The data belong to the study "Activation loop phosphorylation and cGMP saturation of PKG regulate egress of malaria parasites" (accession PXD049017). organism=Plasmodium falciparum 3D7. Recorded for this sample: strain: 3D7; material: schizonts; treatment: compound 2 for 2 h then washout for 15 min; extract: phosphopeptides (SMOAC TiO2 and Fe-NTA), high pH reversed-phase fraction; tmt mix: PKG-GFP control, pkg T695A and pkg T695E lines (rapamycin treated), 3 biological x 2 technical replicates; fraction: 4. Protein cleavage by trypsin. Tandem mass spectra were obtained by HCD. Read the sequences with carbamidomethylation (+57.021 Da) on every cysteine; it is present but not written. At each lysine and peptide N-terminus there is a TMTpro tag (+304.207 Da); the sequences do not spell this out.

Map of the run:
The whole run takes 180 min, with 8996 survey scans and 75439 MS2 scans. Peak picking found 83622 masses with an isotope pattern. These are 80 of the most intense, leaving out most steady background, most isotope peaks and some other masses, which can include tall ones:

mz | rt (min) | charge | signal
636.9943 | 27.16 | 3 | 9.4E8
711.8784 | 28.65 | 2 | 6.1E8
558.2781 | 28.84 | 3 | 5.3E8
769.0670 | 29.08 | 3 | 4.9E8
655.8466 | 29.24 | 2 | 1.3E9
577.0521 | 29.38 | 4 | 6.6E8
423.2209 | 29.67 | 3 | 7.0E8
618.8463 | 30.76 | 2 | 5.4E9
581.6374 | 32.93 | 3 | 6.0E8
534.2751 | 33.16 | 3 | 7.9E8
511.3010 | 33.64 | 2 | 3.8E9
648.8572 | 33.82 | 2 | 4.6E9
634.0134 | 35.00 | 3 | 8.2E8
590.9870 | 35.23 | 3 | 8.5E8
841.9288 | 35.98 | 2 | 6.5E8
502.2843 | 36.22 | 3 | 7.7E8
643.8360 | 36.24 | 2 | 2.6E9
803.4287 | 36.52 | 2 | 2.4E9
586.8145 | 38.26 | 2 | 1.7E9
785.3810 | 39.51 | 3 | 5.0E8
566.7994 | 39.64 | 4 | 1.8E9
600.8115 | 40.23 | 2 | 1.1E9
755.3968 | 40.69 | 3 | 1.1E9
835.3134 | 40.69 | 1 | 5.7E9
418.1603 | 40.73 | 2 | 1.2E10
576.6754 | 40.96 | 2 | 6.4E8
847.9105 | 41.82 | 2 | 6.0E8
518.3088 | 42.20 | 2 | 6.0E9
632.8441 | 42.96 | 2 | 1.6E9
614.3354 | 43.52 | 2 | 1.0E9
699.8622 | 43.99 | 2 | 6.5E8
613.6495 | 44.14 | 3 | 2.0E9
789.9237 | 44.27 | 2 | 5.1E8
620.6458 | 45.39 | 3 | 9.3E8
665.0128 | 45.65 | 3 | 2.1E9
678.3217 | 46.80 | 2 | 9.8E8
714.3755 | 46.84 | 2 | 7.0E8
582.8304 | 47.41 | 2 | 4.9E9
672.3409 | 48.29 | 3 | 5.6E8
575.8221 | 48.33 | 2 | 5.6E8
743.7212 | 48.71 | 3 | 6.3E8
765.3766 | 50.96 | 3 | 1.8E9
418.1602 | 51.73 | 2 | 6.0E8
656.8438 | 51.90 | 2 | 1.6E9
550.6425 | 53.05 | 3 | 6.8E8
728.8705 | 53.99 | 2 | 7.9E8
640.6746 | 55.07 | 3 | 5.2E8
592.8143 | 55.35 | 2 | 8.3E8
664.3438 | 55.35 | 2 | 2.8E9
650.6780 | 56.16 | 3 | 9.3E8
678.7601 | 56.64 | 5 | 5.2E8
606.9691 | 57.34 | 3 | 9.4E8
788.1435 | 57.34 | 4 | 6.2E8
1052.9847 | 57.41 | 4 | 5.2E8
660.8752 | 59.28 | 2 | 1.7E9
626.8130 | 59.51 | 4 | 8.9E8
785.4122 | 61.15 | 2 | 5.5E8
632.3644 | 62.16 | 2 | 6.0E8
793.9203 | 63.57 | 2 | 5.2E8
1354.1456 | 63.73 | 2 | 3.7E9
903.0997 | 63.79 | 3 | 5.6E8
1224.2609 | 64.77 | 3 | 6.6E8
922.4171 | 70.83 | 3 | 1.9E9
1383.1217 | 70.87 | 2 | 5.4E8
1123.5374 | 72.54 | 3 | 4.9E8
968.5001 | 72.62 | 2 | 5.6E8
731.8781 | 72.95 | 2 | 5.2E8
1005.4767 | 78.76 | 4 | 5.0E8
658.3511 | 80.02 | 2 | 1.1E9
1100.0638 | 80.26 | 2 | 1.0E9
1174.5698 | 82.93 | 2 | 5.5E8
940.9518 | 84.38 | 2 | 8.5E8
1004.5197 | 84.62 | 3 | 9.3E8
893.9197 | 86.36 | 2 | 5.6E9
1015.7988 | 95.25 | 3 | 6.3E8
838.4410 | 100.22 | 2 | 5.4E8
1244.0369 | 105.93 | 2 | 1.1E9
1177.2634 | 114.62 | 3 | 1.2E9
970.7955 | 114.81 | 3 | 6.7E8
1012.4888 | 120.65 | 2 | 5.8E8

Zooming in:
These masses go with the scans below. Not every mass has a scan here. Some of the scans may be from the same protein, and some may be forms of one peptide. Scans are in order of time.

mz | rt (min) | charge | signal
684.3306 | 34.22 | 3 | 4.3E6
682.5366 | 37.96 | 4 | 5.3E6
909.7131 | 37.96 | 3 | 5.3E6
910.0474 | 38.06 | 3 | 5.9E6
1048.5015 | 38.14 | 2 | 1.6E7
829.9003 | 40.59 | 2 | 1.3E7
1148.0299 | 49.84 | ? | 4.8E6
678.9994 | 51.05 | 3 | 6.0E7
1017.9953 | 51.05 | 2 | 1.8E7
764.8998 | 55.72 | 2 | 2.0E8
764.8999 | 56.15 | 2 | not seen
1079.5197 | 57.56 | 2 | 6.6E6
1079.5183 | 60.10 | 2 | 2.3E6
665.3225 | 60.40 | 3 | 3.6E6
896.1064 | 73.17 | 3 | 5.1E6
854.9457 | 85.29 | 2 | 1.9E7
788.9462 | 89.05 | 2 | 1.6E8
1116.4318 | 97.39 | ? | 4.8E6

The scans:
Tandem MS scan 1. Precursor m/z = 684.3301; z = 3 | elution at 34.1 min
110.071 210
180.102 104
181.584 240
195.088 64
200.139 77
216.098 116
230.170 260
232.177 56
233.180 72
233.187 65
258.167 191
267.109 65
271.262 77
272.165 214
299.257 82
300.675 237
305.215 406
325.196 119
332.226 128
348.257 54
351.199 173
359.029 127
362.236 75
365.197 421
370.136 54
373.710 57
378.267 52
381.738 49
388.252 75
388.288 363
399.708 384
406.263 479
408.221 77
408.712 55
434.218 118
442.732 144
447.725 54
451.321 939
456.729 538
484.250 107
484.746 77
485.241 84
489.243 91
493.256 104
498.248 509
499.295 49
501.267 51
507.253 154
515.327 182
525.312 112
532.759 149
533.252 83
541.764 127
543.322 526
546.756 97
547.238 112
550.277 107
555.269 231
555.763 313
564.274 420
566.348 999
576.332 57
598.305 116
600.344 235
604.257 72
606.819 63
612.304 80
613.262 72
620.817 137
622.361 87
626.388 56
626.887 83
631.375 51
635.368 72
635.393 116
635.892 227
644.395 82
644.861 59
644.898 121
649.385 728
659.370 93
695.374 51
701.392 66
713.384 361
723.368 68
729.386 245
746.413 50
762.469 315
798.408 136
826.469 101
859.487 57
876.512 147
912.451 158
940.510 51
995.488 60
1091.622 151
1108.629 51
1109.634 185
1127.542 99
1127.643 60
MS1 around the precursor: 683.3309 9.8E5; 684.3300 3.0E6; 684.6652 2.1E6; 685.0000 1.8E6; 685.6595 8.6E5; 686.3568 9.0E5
Peptide call: THGES[Phospho]NTNLM[Oxidation]DK
Conf.: 98%
Other possibilities: none found
Peak annotations:
451.321,y1
566.348,y2
713.384,y3
826.469,y4
940.510,y5
406.263,b1
543.322,b2
272.165,b2++
600.344,b3
300.675,b3++
729.386,b4
365.197,b4++
613.262,b8++
649.385,y3-CH4SO
695.374,y3-H2O
762.469,y4-CH4SO
876.512,y5-CH4SO
525.312,b2-H2O
798.408,b5-H3PO4
399.708,b5-H3PO4++
912.451,b6-H3PO4
456.729,b6-H3PO4++
507.253,b7-H3PO4++
547.238,b7-H2O++
1127.542,b8-H3PO4
564.274,b8-H3PO4++
604.257,b8-H2O++
620.817,b9-H3PO4++
378.267,a1
515.327,a2
701.392,a4
195.088,internal HG
216.098,internal NT
110.071,imm H
305.215,intact tag

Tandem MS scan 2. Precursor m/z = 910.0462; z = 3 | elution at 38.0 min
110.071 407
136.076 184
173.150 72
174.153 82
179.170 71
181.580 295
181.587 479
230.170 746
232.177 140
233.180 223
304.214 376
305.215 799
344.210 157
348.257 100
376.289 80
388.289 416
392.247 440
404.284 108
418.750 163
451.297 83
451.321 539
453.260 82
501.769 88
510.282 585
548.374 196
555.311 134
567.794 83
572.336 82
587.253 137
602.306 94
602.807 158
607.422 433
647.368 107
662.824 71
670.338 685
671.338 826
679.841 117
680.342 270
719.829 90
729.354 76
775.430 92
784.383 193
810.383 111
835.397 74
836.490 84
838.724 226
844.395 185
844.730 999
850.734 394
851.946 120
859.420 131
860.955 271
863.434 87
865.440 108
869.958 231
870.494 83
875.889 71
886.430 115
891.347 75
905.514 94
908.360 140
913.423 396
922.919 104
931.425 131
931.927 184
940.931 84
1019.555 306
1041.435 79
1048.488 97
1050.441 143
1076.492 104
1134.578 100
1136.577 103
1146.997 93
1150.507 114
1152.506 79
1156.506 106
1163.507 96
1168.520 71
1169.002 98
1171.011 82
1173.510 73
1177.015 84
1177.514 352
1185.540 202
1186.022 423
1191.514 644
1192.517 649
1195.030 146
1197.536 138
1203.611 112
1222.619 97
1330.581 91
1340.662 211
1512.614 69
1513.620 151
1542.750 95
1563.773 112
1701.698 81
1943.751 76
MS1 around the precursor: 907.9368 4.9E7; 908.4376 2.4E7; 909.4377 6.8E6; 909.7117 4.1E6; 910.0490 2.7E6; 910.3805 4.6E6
Peptide call: SYDNEYDHS[Phospho]DNS[Phospho]NDRK at M+1
Conf.: 99%
Other possibilities: none found
Peak annotations:
451.321,y1
607.422,y2
304.214,y2++
836.490,y4
418.750,y4++
1943.751,y12
392.247,b1
555.311,b2
670.338,b3
784.383,b4
913.423,b5
1076.492,b6
1191.514,b7
905.514,y5-H3PO4
453.260,y5-H3PO4++
1019.555,y6-H3PO4
510.282,y6-H3PO4++
1134.578,y7-H3PO4
567.794,y7-H3PO4++
719.829,y9-H3PO4++
1173.510,b7-H2O
1512.614,b10-H3PO4
1048.488,a6
110.071,imm H
136.076,imm Y
305.215,intact tag
671.338,b3 isotope
1192.517,b7 isotope
1513.620,b10-H3PO4 isotope

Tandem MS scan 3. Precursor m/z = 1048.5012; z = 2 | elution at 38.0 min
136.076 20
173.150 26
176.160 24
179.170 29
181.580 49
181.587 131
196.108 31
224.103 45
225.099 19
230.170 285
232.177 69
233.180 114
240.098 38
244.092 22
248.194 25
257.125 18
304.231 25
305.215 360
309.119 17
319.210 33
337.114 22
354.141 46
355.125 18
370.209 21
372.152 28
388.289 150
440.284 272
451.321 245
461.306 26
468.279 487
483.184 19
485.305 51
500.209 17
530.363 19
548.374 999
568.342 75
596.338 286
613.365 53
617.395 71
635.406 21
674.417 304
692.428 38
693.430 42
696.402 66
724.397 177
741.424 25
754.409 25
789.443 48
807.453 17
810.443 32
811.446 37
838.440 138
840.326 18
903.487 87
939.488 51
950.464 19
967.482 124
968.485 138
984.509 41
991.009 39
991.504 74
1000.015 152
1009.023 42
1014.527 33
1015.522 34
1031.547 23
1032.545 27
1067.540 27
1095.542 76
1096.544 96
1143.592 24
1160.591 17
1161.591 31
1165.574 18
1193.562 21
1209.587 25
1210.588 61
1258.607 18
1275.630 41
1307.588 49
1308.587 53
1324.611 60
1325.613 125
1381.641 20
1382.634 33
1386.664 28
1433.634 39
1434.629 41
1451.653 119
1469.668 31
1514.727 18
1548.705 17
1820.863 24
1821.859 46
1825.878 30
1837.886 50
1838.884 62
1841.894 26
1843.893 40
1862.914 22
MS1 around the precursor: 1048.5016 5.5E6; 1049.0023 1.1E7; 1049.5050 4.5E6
Peptide call: YQQNEQNDGS[Phospho]PK
Conf.: 99%
Other possibilities: none found
Peak annotations:
451.321,y1
548.374,y2
468.279,b1
596.338,b2
724.397,b3
838.440,b4
967.482,b5
1095.542,b6
1209.587,b7
1324.611,b8
1381.641,b9
530.363,y2-H2O
617.395,y3-H3PO4
674.417,y4-H3PO4
789.443,y5-H3PO4
903.487,y6-H3PO4
1031.547,y7-H3PO4
1160.591,y8-H3PO4
950.464,b5-NH3
1307.588,b8-NH3
440.284,a1
568.342,a2
696.402,a3
810.443,a4
939.488,a5
1067.540,a6
244.092,internal NE
257.125,internal QQ
354.141,internal QNE-H2O
372.152,internal QNE
500.209,internal QQNE
136.076,imm Y
305.215,intact tag
968.485,b5 isotope
1032.545,y7-H3PO4 isotope
1096.544,b6 isotope
1308.587,b8-NH3 isotope
1382.634,b9 isotope

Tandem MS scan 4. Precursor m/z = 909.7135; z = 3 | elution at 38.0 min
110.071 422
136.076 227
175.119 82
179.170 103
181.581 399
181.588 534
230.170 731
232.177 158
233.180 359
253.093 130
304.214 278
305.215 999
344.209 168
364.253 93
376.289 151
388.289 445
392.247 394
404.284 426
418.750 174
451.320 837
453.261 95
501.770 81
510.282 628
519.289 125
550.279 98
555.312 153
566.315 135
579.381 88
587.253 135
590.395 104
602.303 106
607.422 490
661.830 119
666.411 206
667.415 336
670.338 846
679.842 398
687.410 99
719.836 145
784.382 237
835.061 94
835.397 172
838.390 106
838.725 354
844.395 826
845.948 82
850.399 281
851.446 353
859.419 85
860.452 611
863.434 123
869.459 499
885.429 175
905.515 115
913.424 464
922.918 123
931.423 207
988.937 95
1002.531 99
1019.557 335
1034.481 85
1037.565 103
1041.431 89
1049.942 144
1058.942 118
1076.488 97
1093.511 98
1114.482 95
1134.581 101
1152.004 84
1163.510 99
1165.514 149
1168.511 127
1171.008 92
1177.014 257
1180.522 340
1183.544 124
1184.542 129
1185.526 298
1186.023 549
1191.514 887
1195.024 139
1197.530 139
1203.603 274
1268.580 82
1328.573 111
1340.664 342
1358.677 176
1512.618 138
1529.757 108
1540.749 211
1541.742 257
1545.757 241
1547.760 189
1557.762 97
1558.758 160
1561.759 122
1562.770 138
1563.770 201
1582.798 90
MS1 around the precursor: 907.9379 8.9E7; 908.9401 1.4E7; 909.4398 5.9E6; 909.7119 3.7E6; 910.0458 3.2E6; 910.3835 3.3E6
Peptide call: SYDNEYDHS[Phospho]DNS[Phospho]NDRK
Conf.: 99%
Other possibilities: none found
Peak annotations:
451.320,y1
607.422,y2
304.214,y2++
418.750,y4++
392.247,b1
555.312,b2
670.338,b3
784.382,b4
913.424,b5
1076.488,b6
1191.514,b7
1328.573,b8
590.395,y2-NH3
905.515,y5-H3PO4
453.261,y5-H3PO4++
1019.557,y6-H3PO4
510.282,y6-H3PO4++
1134.581,y7-H3PO4
1512.618,b10-H3PO4
364.253,a1
885.429,a5
110.071,imm H
136.076,imm Y
305.215,intact tag

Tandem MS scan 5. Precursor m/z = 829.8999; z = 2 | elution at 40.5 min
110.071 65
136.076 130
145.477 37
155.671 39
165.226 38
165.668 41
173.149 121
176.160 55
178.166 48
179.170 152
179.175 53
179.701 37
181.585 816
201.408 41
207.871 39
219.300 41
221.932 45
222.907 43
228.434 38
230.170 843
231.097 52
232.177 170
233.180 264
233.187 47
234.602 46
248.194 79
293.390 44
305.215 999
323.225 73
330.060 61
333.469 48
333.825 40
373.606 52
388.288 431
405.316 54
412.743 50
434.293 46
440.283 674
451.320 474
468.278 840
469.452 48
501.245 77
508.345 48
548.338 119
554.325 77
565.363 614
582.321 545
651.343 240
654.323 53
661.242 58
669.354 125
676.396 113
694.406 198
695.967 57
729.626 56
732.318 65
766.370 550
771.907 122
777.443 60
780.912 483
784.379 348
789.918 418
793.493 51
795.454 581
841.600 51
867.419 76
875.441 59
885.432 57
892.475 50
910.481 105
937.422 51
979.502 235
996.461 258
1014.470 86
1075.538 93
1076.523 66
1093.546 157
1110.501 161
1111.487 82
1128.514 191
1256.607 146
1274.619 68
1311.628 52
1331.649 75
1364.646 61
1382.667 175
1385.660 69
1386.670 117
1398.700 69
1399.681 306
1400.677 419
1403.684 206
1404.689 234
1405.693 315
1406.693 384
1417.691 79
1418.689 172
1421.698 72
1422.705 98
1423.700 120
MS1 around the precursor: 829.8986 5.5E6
Peptide call: YNSDT[Phospho]ENK
Conf.: 55%
Other possibilities: YNS[Phospho]DTENK, probability 45%
Peak annotations, assuming the first:
451.320,y1
565.363,y2
694.406,y3
468.278,b1
582.321,b2
669.354,b3
784.379,b4
434.293,y1-NH3
548.338,y2-NH3
676.396,y3-H2O
777.443,y4-H3PO4
892.475,y5-H3PO4
979.502,y6-H3PO4
1093.546,y7-H3PO4
651.343,b3-H2O
766.370,b4-H2O
867.419,b5-H3PO4
996.461,b6-H3PO4
1110.501,b7-H3PO4
440.283,a1
554.325,a2
780.912,prec-H3PO4++
136.076,imm Y
305.215,intact tag

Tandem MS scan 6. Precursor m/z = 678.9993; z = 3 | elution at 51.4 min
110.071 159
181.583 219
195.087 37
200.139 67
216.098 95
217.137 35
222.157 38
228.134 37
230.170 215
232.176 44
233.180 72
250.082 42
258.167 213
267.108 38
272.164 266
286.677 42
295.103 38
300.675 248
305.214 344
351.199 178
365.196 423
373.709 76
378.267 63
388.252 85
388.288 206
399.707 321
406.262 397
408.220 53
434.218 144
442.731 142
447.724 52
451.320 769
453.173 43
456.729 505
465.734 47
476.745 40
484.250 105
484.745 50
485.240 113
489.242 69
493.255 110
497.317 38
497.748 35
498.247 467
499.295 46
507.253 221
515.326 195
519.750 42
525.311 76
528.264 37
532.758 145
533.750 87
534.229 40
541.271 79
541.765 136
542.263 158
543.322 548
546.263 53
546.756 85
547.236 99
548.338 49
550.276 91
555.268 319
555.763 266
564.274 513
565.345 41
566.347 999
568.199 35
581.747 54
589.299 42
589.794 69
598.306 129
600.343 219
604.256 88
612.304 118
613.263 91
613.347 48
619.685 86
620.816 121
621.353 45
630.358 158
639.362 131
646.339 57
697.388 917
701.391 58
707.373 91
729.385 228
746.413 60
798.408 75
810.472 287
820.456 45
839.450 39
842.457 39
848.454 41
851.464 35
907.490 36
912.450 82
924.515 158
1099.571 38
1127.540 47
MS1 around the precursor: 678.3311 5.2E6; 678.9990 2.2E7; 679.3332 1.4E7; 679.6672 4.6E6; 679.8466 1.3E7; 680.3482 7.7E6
Relative to scan 1, this peptide measures about 15.99 Da lighter. The peaks in common include scan 1's b2++, b3, b3++, b4, b4++, b8++, y1 and y2. Moved by the same mass: that scan's y3 to 697.388, y4 to 810.472, y5 to 924.515.
Peptide call: THGES[Phospho]NTNLMDK
Conf.: 98%
Other possibilities: none found
Peak annotations:
451.320,y1
566.347,y2
697.388,y3
810.472,y4
924.515,y5
406.262,b1
543.322,b2
272.164,b2++
600.343,b3
300.675,b3++
729.385,b4
365.196,b4++
613.263,b8++
548.338,y2-H2O
907.490,y5-NH3
525.311,b2-H2O
798.408,b5-H3PO4
399.707,b5-H3PO4++
912.450,b6-H3PO4
456.729,b6-H3PO4++
507.253,b7-H3PO4++
547.236,b7-H2O++
1127.540,b8-H3PO4
564.274,b8-H3PO4++
604.256,b8-H2O++
620.816,b9-H3PO4++
378.267,a1
515.326,a2
701.391,a4
646.339,prec-H3PO4+++
195.087,internal HG
200.139,internal NL-CO
216.098,internal NT
228.134,internal NL
110.071,imm H
305.214,intact tag

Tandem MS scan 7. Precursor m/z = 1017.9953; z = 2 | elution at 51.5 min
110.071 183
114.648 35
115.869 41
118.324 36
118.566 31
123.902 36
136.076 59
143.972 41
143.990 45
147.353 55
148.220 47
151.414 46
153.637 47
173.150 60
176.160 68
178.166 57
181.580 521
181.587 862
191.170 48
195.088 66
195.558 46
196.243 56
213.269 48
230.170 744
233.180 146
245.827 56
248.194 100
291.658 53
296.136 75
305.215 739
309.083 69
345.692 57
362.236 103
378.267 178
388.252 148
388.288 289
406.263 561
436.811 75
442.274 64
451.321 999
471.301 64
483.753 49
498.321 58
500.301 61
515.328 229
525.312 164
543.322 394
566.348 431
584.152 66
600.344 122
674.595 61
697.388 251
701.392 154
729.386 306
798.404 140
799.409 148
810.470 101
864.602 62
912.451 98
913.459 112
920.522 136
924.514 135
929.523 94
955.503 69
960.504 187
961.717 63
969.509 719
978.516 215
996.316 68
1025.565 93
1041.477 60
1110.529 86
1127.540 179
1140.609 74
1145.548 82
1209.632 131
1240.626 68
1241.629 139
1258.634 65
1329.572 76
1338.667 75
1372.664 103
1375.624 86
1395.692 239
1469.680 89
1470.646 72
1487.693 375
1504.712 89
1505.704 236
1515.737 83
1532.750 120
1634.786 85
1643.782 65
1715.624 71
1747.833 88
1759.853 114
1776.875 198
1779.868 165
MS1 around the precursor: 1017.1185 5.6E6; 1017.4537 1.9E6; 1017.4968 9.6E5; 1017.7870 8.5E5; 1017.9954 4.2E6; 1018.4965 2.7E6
Same neutral mass as scan 6, at another charge and at about the same time. The peaks in common include scan 6's b2, b3, b4, y1, y2, y3, y4 and y5.
Peptide call: THGES[Phospho]NTNLMDK
Conf.: 95%
Other possibilities: none found
Peak annotations:
451.321,y1
566.348,y2
697.388,y3
810.470,y4
924.514,y5
1025.565,y6
406.263,b1
543.322,b2
600.344,b3
729.386,b4
525.312,b2-H2O
798.404,b5-H3PO4
912.451,b6-H3PO4
1127.540,b8-H3PO4
1240.626,b9-H3PO4
378.267,a1
515.328,a2
701.392,a4
110.071,imm H
305.215,intact tag
913.459,b6-H3PO4 isotope

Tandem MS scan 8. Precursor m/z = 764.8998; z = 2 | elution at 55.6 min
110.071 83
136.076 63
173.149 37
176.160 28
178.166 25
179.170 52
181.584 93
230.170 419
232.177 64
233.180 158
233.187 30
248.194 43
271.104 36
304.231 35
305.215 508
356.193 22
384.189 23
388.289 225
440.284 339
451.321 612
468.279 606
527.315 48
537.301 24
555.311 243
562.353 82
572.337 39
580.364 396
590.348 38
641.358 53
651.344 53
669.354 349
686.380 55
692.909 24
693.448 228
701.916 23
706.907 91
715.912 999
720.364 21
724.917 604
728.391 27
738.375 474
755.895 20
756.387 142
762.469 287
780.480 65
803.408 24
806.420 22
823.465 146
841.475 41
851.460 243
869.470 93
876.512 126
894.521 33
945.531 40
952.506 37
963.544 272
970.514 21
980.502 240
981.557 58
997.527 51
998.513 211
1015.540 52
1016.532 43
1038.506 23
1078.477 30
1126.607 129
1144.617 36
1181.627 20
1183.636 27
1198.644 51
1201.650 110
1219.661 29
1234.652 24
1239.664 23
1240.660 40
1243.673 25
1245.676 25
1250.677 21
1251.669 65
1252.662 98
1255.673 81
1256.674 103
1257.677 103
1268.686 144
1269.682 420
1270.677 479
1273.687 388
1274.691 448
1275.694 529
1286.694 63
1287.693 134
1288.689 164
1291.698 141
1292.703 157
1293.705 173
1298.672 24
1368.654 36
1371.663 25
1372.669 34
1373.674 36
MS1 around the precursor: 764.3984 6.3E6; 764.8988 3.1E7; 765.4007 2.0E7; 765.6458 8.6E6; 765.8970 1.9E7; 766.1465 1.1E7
Peptide call: YSNS[Phospho]IEK
Conf.: 99%
Other possibilities: none found
Peak annotations:
451.321,y1
580.364,y2
693.448,y3
468.279,b1
555.311,b2
669.354,b3
1078.477,b6
562.353,y2-H2O
762.469,y4-H3PO4
876.512,y5-H3PO4
963.544,y6-H3PO4
537.301,b2-H2O
651.344,b3-H2O
738.375,b4-H3PO4
851.460,b5-H3PO4
980.502,b6-H3PO4
440.284,a1
527.315,a2
641.358,a3
715.912,prec-H3PO4++
755.895,prec-H2O++
756.387,prec-NH3++
136.076,imm Y
305.215,intact tag

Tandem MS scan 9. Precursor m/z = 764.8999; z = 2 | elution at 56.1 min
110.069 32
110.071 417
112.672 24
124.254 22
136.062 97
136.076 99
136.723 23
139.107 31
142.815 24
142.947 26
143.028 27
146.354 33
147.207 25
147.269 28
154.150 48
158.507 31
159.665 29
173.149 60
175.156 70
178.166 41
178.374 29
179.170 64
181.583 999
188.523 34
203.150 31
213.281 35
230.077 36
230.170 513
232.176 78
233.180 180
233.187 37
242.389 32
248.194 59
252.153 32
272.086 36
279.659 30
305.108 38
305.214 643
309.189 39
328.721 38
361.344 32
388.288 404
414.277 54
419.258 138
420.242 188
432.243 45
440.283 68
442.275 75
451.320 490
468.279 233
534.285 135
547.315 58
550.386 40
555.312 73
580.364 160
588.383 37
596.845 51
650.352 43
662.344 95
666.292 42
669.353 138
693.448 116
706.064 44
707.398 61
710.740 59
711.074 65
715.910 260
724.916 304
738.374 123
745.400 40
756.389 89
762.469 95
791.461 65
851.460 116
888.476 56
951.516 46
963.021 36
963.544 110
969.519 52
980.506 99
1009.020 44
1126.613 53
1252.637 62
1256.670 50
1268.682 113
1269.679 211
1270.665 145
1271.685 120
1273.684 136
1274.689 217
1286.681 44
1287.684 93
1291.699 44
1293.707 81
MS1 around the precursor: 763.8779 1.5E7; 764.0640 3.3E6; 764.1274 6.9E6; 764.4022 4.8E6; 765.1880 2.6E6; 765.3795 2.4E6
Same precursor as scan 8. Recurring here: that scan's b1, b2, b3, y1, y2 and y3.
Peptide call: YSNS[Phospho]IEK
Conf.: 98%
Other possibilities: none found
Peak annotations:
451.320,y1
580.364,y2
693.448,y3
468.279,b1
555.312,b2
669.353,b3
762.469,y4-H3PO4
963.544,y6-H3PO4
738.374,b4-H3PO4
851.460,b5-H3PO4
980.506,b6-H3PO4
440.283,a1
715.910,prec-H3PO4++
756.389,prec-NH3++
136.076,imm Y
305.214,intact tag

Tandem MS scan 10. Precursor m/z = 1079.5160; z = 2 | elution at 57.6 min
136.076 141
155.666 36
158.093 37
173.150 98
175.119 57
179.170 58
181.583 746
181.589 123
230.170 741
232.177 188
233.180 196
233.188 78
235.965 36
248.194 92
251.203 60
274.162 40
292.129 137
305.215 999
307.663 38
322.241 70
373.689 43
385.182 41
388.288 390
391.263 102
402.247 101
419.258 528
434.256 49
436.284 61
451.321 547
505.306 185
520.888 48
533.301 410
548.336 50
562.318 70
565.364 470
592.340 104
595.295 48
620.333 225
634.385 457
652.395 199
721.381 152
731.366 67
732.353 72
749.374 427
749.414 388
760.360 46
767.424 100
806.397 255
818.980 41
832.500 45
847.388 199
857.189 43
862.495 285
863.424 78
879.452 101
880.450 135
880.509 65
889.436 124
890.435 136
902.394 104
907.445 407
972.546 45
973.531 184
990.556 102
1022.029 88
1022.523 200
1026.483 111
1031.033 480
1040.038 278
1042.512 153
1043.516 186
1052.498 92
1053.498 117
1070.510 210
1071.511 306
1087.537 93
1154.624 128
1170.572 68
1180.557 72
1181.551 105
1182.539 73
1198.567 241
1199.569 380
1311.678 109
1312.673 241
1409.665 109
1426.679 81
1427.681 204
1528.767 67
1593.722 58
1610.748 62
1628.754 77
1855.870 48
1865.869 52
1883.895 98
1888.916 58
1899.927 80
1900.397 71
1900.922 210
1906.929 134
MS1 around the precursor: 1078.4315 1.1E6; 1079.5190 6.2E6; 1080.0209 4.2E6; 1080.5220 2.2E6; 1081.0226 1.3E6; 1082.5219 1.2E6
Peptide call: NNSEGTYQLDS[Phospho]NK
Conf.: 99%
Other possibilities: none found
Peak annotations:
451.321,y1
565.364,y2
847.388,y4
1409.665,y9
419.258,b1
533.301,b2
620.333,b3
749.374,b4
806.397,b5
907.445,b6
1070.510,b7
1198.567,b8
1426.679,b10
548.336,y2-NH3
634.385,y3-H3PO4
749.414,y4-H3PO4
862.495,y5-H3PO4
990.556,y6-H3PO4
1071.511,y6-NH3
1311.678,y9-H3PO4
731.366,b4-H2O
889.436,b6-H2O
1052.498,b7-H2O
1180.557,b8-H2O
1181.551,b8-NH3
391.263,a1
505.306,a2
592.340,a3
721.381,a4
879.452,a6
1042.512,a7
1170.572,a8
292.129,internal YQ
136.076,imm Y
305.215,intact tag
890.435,b6-H2O isotope
1043.516,a7 isotope
1053.498,b7-H2O isotope

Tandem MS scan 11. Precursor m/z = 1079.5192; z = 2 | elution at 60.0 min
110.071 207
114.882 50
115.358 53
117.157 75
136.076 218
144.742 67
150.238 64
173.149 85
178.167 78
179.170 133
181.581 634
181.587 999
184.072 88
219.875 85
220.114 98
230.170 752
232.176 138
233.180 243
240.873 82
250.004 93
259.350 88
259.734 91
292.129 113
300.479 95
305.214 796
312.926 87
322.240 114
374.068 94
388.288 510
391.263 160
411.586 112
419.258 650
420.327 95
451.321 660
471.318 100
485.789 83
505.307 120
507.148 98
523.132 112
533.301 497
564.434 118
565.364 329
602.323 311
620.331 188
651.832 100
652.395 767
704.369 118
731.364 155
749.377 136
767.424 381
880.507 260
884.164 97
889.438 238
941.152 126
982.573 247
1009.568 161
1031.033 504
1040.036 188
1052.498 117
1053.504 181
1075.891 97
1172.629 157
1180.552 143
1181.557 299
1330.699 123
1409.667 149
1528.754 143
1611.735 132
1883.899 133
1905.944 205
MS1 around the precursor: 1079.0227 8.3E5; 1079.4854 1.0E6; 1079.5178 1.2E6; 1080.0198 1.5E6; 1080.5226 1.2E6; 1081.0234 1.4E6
The same precursor as scan 10, but 2 min later. A modification may sit on another residue here, which would move the fragments between the two sites. The peaks in common include scan 10's b1, b2, b3, b4, y1, y2 and y9.
Peptide call: NNSEGT[Phospho]YQLDSNK
Conf.: 99%
Other possibilities: none found
Peak annotations:
451.321,y1
565.364,y2
652.395,y3
767.424,y4
880.507,y5
1409.667,y9
419.258,b1
533.301,b2
620.331,b3
749.377,b4
602.323,b3-H2O
731.364,b4-H2O
889.438,b6-H3PO4
1052.498,b7-H3PO4
1180.552,b8-H3PO4
391.263,a1
505.307,a2
136.076,imm Y
305.214,intact tag

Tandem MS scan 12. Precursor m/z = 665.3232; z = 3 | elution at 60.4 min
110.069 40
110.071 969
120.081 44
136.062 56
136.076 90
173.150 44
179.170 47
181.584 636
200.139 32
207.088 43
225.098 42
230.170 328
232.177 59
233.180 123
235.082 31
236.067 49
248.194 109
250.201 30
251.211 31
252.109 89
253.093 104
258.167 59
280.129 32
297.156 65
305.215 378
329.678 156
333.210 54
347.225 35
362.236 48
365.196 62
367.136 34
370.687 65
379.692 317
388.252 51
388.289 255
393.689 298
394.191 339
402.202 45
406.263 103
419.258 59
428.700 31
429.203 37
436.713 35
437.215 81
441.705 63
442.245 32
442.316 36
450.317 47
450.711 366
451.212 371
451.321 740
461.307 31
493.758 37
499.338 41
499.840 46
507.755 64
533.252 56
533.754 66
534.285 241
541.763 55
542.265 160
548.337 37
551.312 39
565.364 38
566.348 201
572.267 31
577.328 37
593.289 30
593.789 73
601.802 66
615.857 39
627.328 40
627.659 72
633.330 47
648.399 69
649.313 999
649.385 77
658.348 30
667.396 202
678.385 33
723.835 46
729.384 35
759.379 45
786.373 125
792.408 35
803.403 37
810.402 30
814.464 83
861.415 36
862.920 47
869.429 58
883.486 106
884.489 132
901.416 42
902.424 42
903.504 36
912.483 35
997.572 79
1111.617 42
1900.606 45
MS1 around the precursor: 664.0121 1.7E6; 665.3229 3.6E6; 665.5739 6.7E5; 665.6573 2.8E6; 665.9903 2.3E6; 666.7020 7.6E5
Peptide call: NDDHNLS[Phospho]FTDK
Conf.: 99%
Other possibilities: none found
Peak annotations:
451.321,y1
566.348,y2
667.396,y3
814.464,y4
419.258,b1
534.285,b2
649.313,b3
786.373,b4
393.689,b4++
450.711,b5++
548.337,y2-H2O
649.385,y3-H2O
883.486,y5-H3PO4
442.245,y5-H3PO4++
441.705,b5-H2O++
541.763,b7-H3PO4++
225.098,internal DH-CO
252.109,internal HN
253.093,internal DH
365.196,internal HNL
367.136,internal DHN
110.071,imm H
120.081,imm F
305.215,intact tag
451.212,b5++ isotope

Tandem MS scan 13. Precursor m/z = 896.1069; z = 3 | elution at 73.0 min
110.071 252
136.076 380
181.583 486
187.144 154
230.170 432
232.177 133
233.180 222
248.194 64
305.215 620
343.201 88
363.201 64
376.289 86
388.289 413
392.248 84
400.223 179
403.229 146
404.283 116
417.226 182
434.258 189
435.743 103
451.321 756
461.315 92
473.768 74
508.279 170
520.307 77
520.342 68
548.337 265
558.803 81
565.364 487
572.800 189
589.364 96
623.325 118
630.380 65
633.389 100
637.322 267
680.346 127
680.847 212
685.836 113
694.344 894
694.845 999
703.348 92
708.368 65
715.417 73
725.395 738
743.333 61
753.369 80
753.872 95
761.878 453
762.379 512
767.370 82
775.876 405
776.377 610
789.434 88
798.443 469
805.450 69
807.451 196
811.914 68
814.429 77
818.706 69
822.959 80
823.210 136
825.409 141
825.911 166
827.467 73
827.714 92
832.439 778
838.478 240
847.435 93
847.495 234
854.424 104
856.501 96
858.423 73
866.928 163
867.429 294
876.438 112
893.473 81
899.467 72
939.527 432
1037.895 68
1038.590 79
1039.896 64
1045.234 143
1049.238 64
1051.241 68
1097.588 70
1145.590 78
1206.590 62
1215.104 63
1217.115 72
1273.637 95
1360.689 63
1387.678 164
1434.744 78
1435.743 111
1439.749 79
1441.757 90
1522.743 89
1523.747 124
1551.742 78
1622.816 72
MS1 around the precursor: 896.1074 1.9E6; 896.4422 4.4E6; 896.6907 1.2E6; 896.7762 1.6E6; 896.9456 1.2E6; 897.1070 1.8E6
Peptide call: RENEIS[Phospho]EENYVTICNK
Conf.: 99%
Other possibilities: none found
Peak annotations:
451.321,y1
565.364,y2
725.395,y3
363.201,y3++
838.478,y4
939.527,y5
1038.590,y6
461.315,b1
417.226,b4++
473.768,b5++
743.333,b9++
548.337,y2-NH3
708.368,y3-NH3
508.279,b6-H3PO4++
572.800,b7-H3PO4++
1273.637,b8-H3PO4
637.322,b8-H3PO4++
1387.678,b9-H3PO4
694.344,b9-H3PO4++
775.876,b10-H3PO4++
825.409,b11-H3PO4++
136.076,imm Y
305.215,intact tag
694.845,b9-H3PO4++ isotope
776.377,b10-H3PO4++ isotope
825.911,b11-H3PO4++ isotope

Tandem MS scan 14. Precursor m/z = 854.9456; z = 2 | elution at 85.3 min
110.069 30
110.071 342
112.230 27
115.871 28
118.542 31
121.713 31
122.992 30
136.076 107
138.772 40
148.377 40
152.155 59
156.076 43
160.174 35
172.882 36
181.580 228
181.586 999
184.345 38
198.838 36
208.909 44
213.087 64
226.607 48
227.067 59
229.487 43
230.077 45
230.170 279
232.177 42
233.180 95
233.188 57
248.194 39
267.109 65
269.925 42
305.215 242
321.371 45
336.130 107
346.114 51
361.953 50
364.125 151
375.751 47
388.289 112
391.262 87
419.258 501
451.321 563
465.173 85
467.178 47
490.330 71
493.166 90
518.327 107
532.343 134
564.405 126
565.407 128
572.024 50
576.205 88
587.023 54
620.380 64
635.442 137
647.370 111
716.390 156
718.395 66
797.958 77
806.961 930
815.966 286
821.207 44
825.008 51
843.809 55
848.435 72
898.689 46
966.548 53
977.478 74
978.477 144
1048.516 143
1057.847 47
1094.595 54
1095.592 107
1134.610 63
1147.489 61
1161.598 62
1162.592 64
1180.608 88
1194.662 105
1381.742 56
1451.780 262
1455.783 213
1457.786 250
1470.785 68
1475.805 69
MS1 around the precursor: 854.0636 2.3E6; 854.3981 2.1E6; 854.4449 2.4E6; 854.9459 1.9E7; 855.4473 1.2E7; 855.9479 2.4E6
Peptide call: NVES[Phospho]MEALK
Conf.: 99%
Other possibilities: none found
Peak annotations:
451.321,y1
564.405,y2
635.442,y3
419.258,b1
518.327,b2
647.370,b3
716.390,b4-H3PO4
391.262,a1
490.330,a2
305.215,intact tag

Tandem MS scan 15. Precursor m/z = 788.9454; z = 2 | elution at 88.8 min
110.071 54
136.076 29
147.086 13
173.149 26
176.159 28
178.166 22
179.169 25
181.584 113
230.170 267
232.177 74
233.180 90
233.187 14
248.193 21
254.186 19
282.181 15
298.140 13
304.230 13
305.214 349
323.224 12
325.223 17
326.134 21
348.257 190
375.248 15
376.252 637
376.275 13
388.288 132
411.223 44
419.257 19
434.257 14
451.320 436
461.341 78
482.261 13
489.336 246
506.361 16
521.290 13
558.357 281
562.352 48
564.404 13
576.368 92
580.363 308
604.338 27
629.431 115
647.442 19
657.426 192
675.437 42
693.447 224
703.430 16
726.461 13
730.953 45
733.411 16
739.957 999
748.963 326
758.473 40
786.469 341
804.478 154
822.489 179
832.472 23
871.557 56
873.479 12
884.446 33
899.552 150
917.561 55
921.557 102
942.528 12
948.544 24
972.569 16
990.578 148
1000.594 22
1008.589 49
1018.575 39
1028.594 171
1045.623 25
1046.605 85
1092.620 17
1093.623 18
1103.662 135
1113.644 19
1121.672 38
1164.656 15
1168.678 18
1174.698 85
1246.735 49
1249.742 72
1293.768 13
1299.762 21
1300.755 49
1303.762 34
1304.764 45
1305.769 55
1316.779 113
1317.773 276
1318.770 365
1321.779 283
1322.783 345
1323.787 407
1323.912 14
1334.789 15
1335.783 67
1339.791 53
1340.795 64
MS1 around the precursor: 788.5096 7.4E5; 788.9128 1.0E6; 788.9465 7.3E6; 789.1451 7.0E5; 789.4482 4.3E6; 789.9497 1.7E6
Peptide call: AIS[Phospho]VEIEK
Conf.: 99%
Other possibilities: none found
Peak annotations:
451.320,y1
580.363,y2
693.447,y3
822.489,y4
921.557,y5
376.252,b1
489.336,b2
884.446,b5
562.352,y2-H2O
675.437,y3-H2O
804.478,y4-H2O
990.578,y6-H3PO4
1103.662,y7-H3PO4
558.357,b3-H3PO4
657.426,b4-H3PO4
786.469,b5-H3PO4
899.552,b6-H3PO4
1028.594,b7-H3PO4
348.257,a1
461.341,a2
739.957,prec-H3PO4++
305.214,intact tag

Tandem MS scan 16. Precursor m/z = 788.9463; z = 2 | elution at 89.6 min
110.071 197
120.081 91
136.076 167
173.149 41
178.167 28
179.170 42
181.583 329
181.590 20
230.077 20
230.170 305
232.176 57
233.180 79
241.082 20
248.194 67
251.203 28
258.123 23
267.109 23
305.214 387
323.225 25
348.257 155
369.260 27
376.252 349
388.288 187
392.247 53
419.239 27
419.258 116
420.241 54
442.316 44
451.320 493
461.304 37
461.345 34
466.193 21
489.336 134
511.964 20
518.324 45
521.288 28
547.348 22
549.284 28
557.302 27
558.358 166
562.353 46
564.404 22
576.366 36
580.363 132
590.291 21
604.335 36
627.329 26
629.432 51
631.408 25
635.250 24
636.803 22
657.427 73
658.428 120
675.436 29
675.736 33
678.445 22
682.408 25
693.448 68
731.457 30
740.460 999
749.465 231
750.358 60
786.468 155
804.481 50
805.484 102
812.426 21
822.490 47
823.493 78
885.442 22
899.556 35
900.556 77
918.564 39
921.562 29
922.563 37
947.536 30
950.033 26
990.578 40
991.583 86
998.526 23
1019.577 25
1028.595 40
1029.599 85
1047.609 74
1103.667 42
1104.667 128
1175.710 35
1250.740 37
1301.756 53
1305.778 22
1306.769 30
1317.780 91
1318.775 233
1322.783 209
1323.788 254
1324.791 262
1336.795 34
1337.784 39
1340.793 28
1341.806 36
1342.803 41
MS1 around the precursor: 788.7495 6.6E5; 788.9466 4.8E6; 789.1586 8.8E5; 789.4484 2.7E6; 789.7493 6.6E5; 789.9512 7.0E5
The same precursor as scan 15. Shared peaks include that scan's b1, b2, y1, y2, y3, y4 and y5.
Peptide call: AIS[Phospho]VEIEK
Conf.: 99%
Other possibilities: none found
Peak annotations:
451.320,y1
580.363,y2
693.448,y3
822.490,y4
921.562,y5
376.252,b1
489.336,b2
562.353,y2-H2O
675.436,y3-H2O
804.481,y4-H2O
990.578,y6-H3PO4
1103.667,y7-H3PO4
558.358,b3-H3PO4
657.427,b4-H3PO4
786.468,b5-H3PO4
899.556,b6-H3PO4
1028.595,b7-H3PO4
348.257,a1
461.345,a2
305.214,intact tag

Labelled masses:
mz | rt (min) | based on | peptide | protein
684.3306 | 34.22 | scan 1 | THGES[Phospho]NTNLM[Oxidation]DK | PUB domain-containing protein, putative (Q8IAX1)
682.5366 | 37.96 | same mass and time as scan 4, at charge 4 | SYDNEYDHS[Phospho]DNS[Phospho]NDRK | PUB domain-containing protein, putative (Q8IAX1)
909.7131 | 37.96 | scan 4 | SYDNEYDHS[Phospho]DNS[Phospho]NDRK | PUB domain-containing protein, putative (Q8IAX1)
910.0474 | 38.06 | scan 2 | SYDNEYDHS[Phospho]DNS[Phospho]NDRK at M+1 | PUB domain-containing protein, putative (Q8IAX1)
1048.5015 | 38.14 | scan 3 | YQQNEQNDGS[Phospho]PK | PUB domain-containing protein, putative (Q8IAX1)
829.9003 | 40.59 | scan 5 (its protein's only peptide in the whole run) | YNSDT[Phospho]ENK (site uncertain) | Tetratricopeptide repeat protein, putative (Q8I2T7) (rests on one peptide)
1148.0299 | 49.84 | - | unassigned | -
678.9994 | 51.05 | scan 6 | THGES[Phospho]NTNLMDK | PUB domain-containing protein, putative (Q8IAX1)
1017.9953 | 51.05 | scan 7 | THGES[Phospho]NTNLMDK | PUB domain-containing protein, putative (Q8IAX1)
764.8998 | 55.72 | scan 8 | YSNS[Phospho]IEK | PUB domain-containing protein, putative (Q8IAX1)
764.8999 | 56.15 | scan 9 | YSNS[Phospho]IEK | PUB domain-containing protein, putative (Q8IAX1)
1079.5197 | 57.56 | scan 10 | NNSEGTYQLDS[Phospho]NK | PUB domain-containing protein, putative (Q8IAX1)
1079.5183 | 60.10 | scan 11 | NNSEGT[Phospho]YQLDSNK | PUB domain-containing protein, putative (Q8IAX1)
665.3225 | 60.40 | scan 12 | NDDHNLS[Phospho]FTDK | PUB domain-containing protein, putative (Q8IAX1)
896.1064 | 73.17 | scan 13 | RENEIS[Phospho]EENYVTICNK | PUB domain-containing protein, putative (Q8IAX1)
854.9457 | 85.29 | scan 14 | NVES[Phospho]MEALK | PUB domain-containing protein, putative (Q8IAX1)
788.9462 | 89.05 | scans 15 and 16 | AIS[Phospho]VEIEK | PUB domain-containing protein, putative (Q8IAX1)
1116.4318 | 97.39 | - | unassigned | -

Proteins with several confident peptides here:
- Scans 1, 2, 3, 4, 6, 7, 8, 9, 10, 11, 12, 13, 14, 15 and 16: 9 peptides of PUB domain-containing protein, putative (PF3D7_0813500, Q8IAX1). These scans cover residues 10-20, 26-33, 53-73, 85-100, 137-149, 362-368, 441-452 and 480-495 of its 515 residues.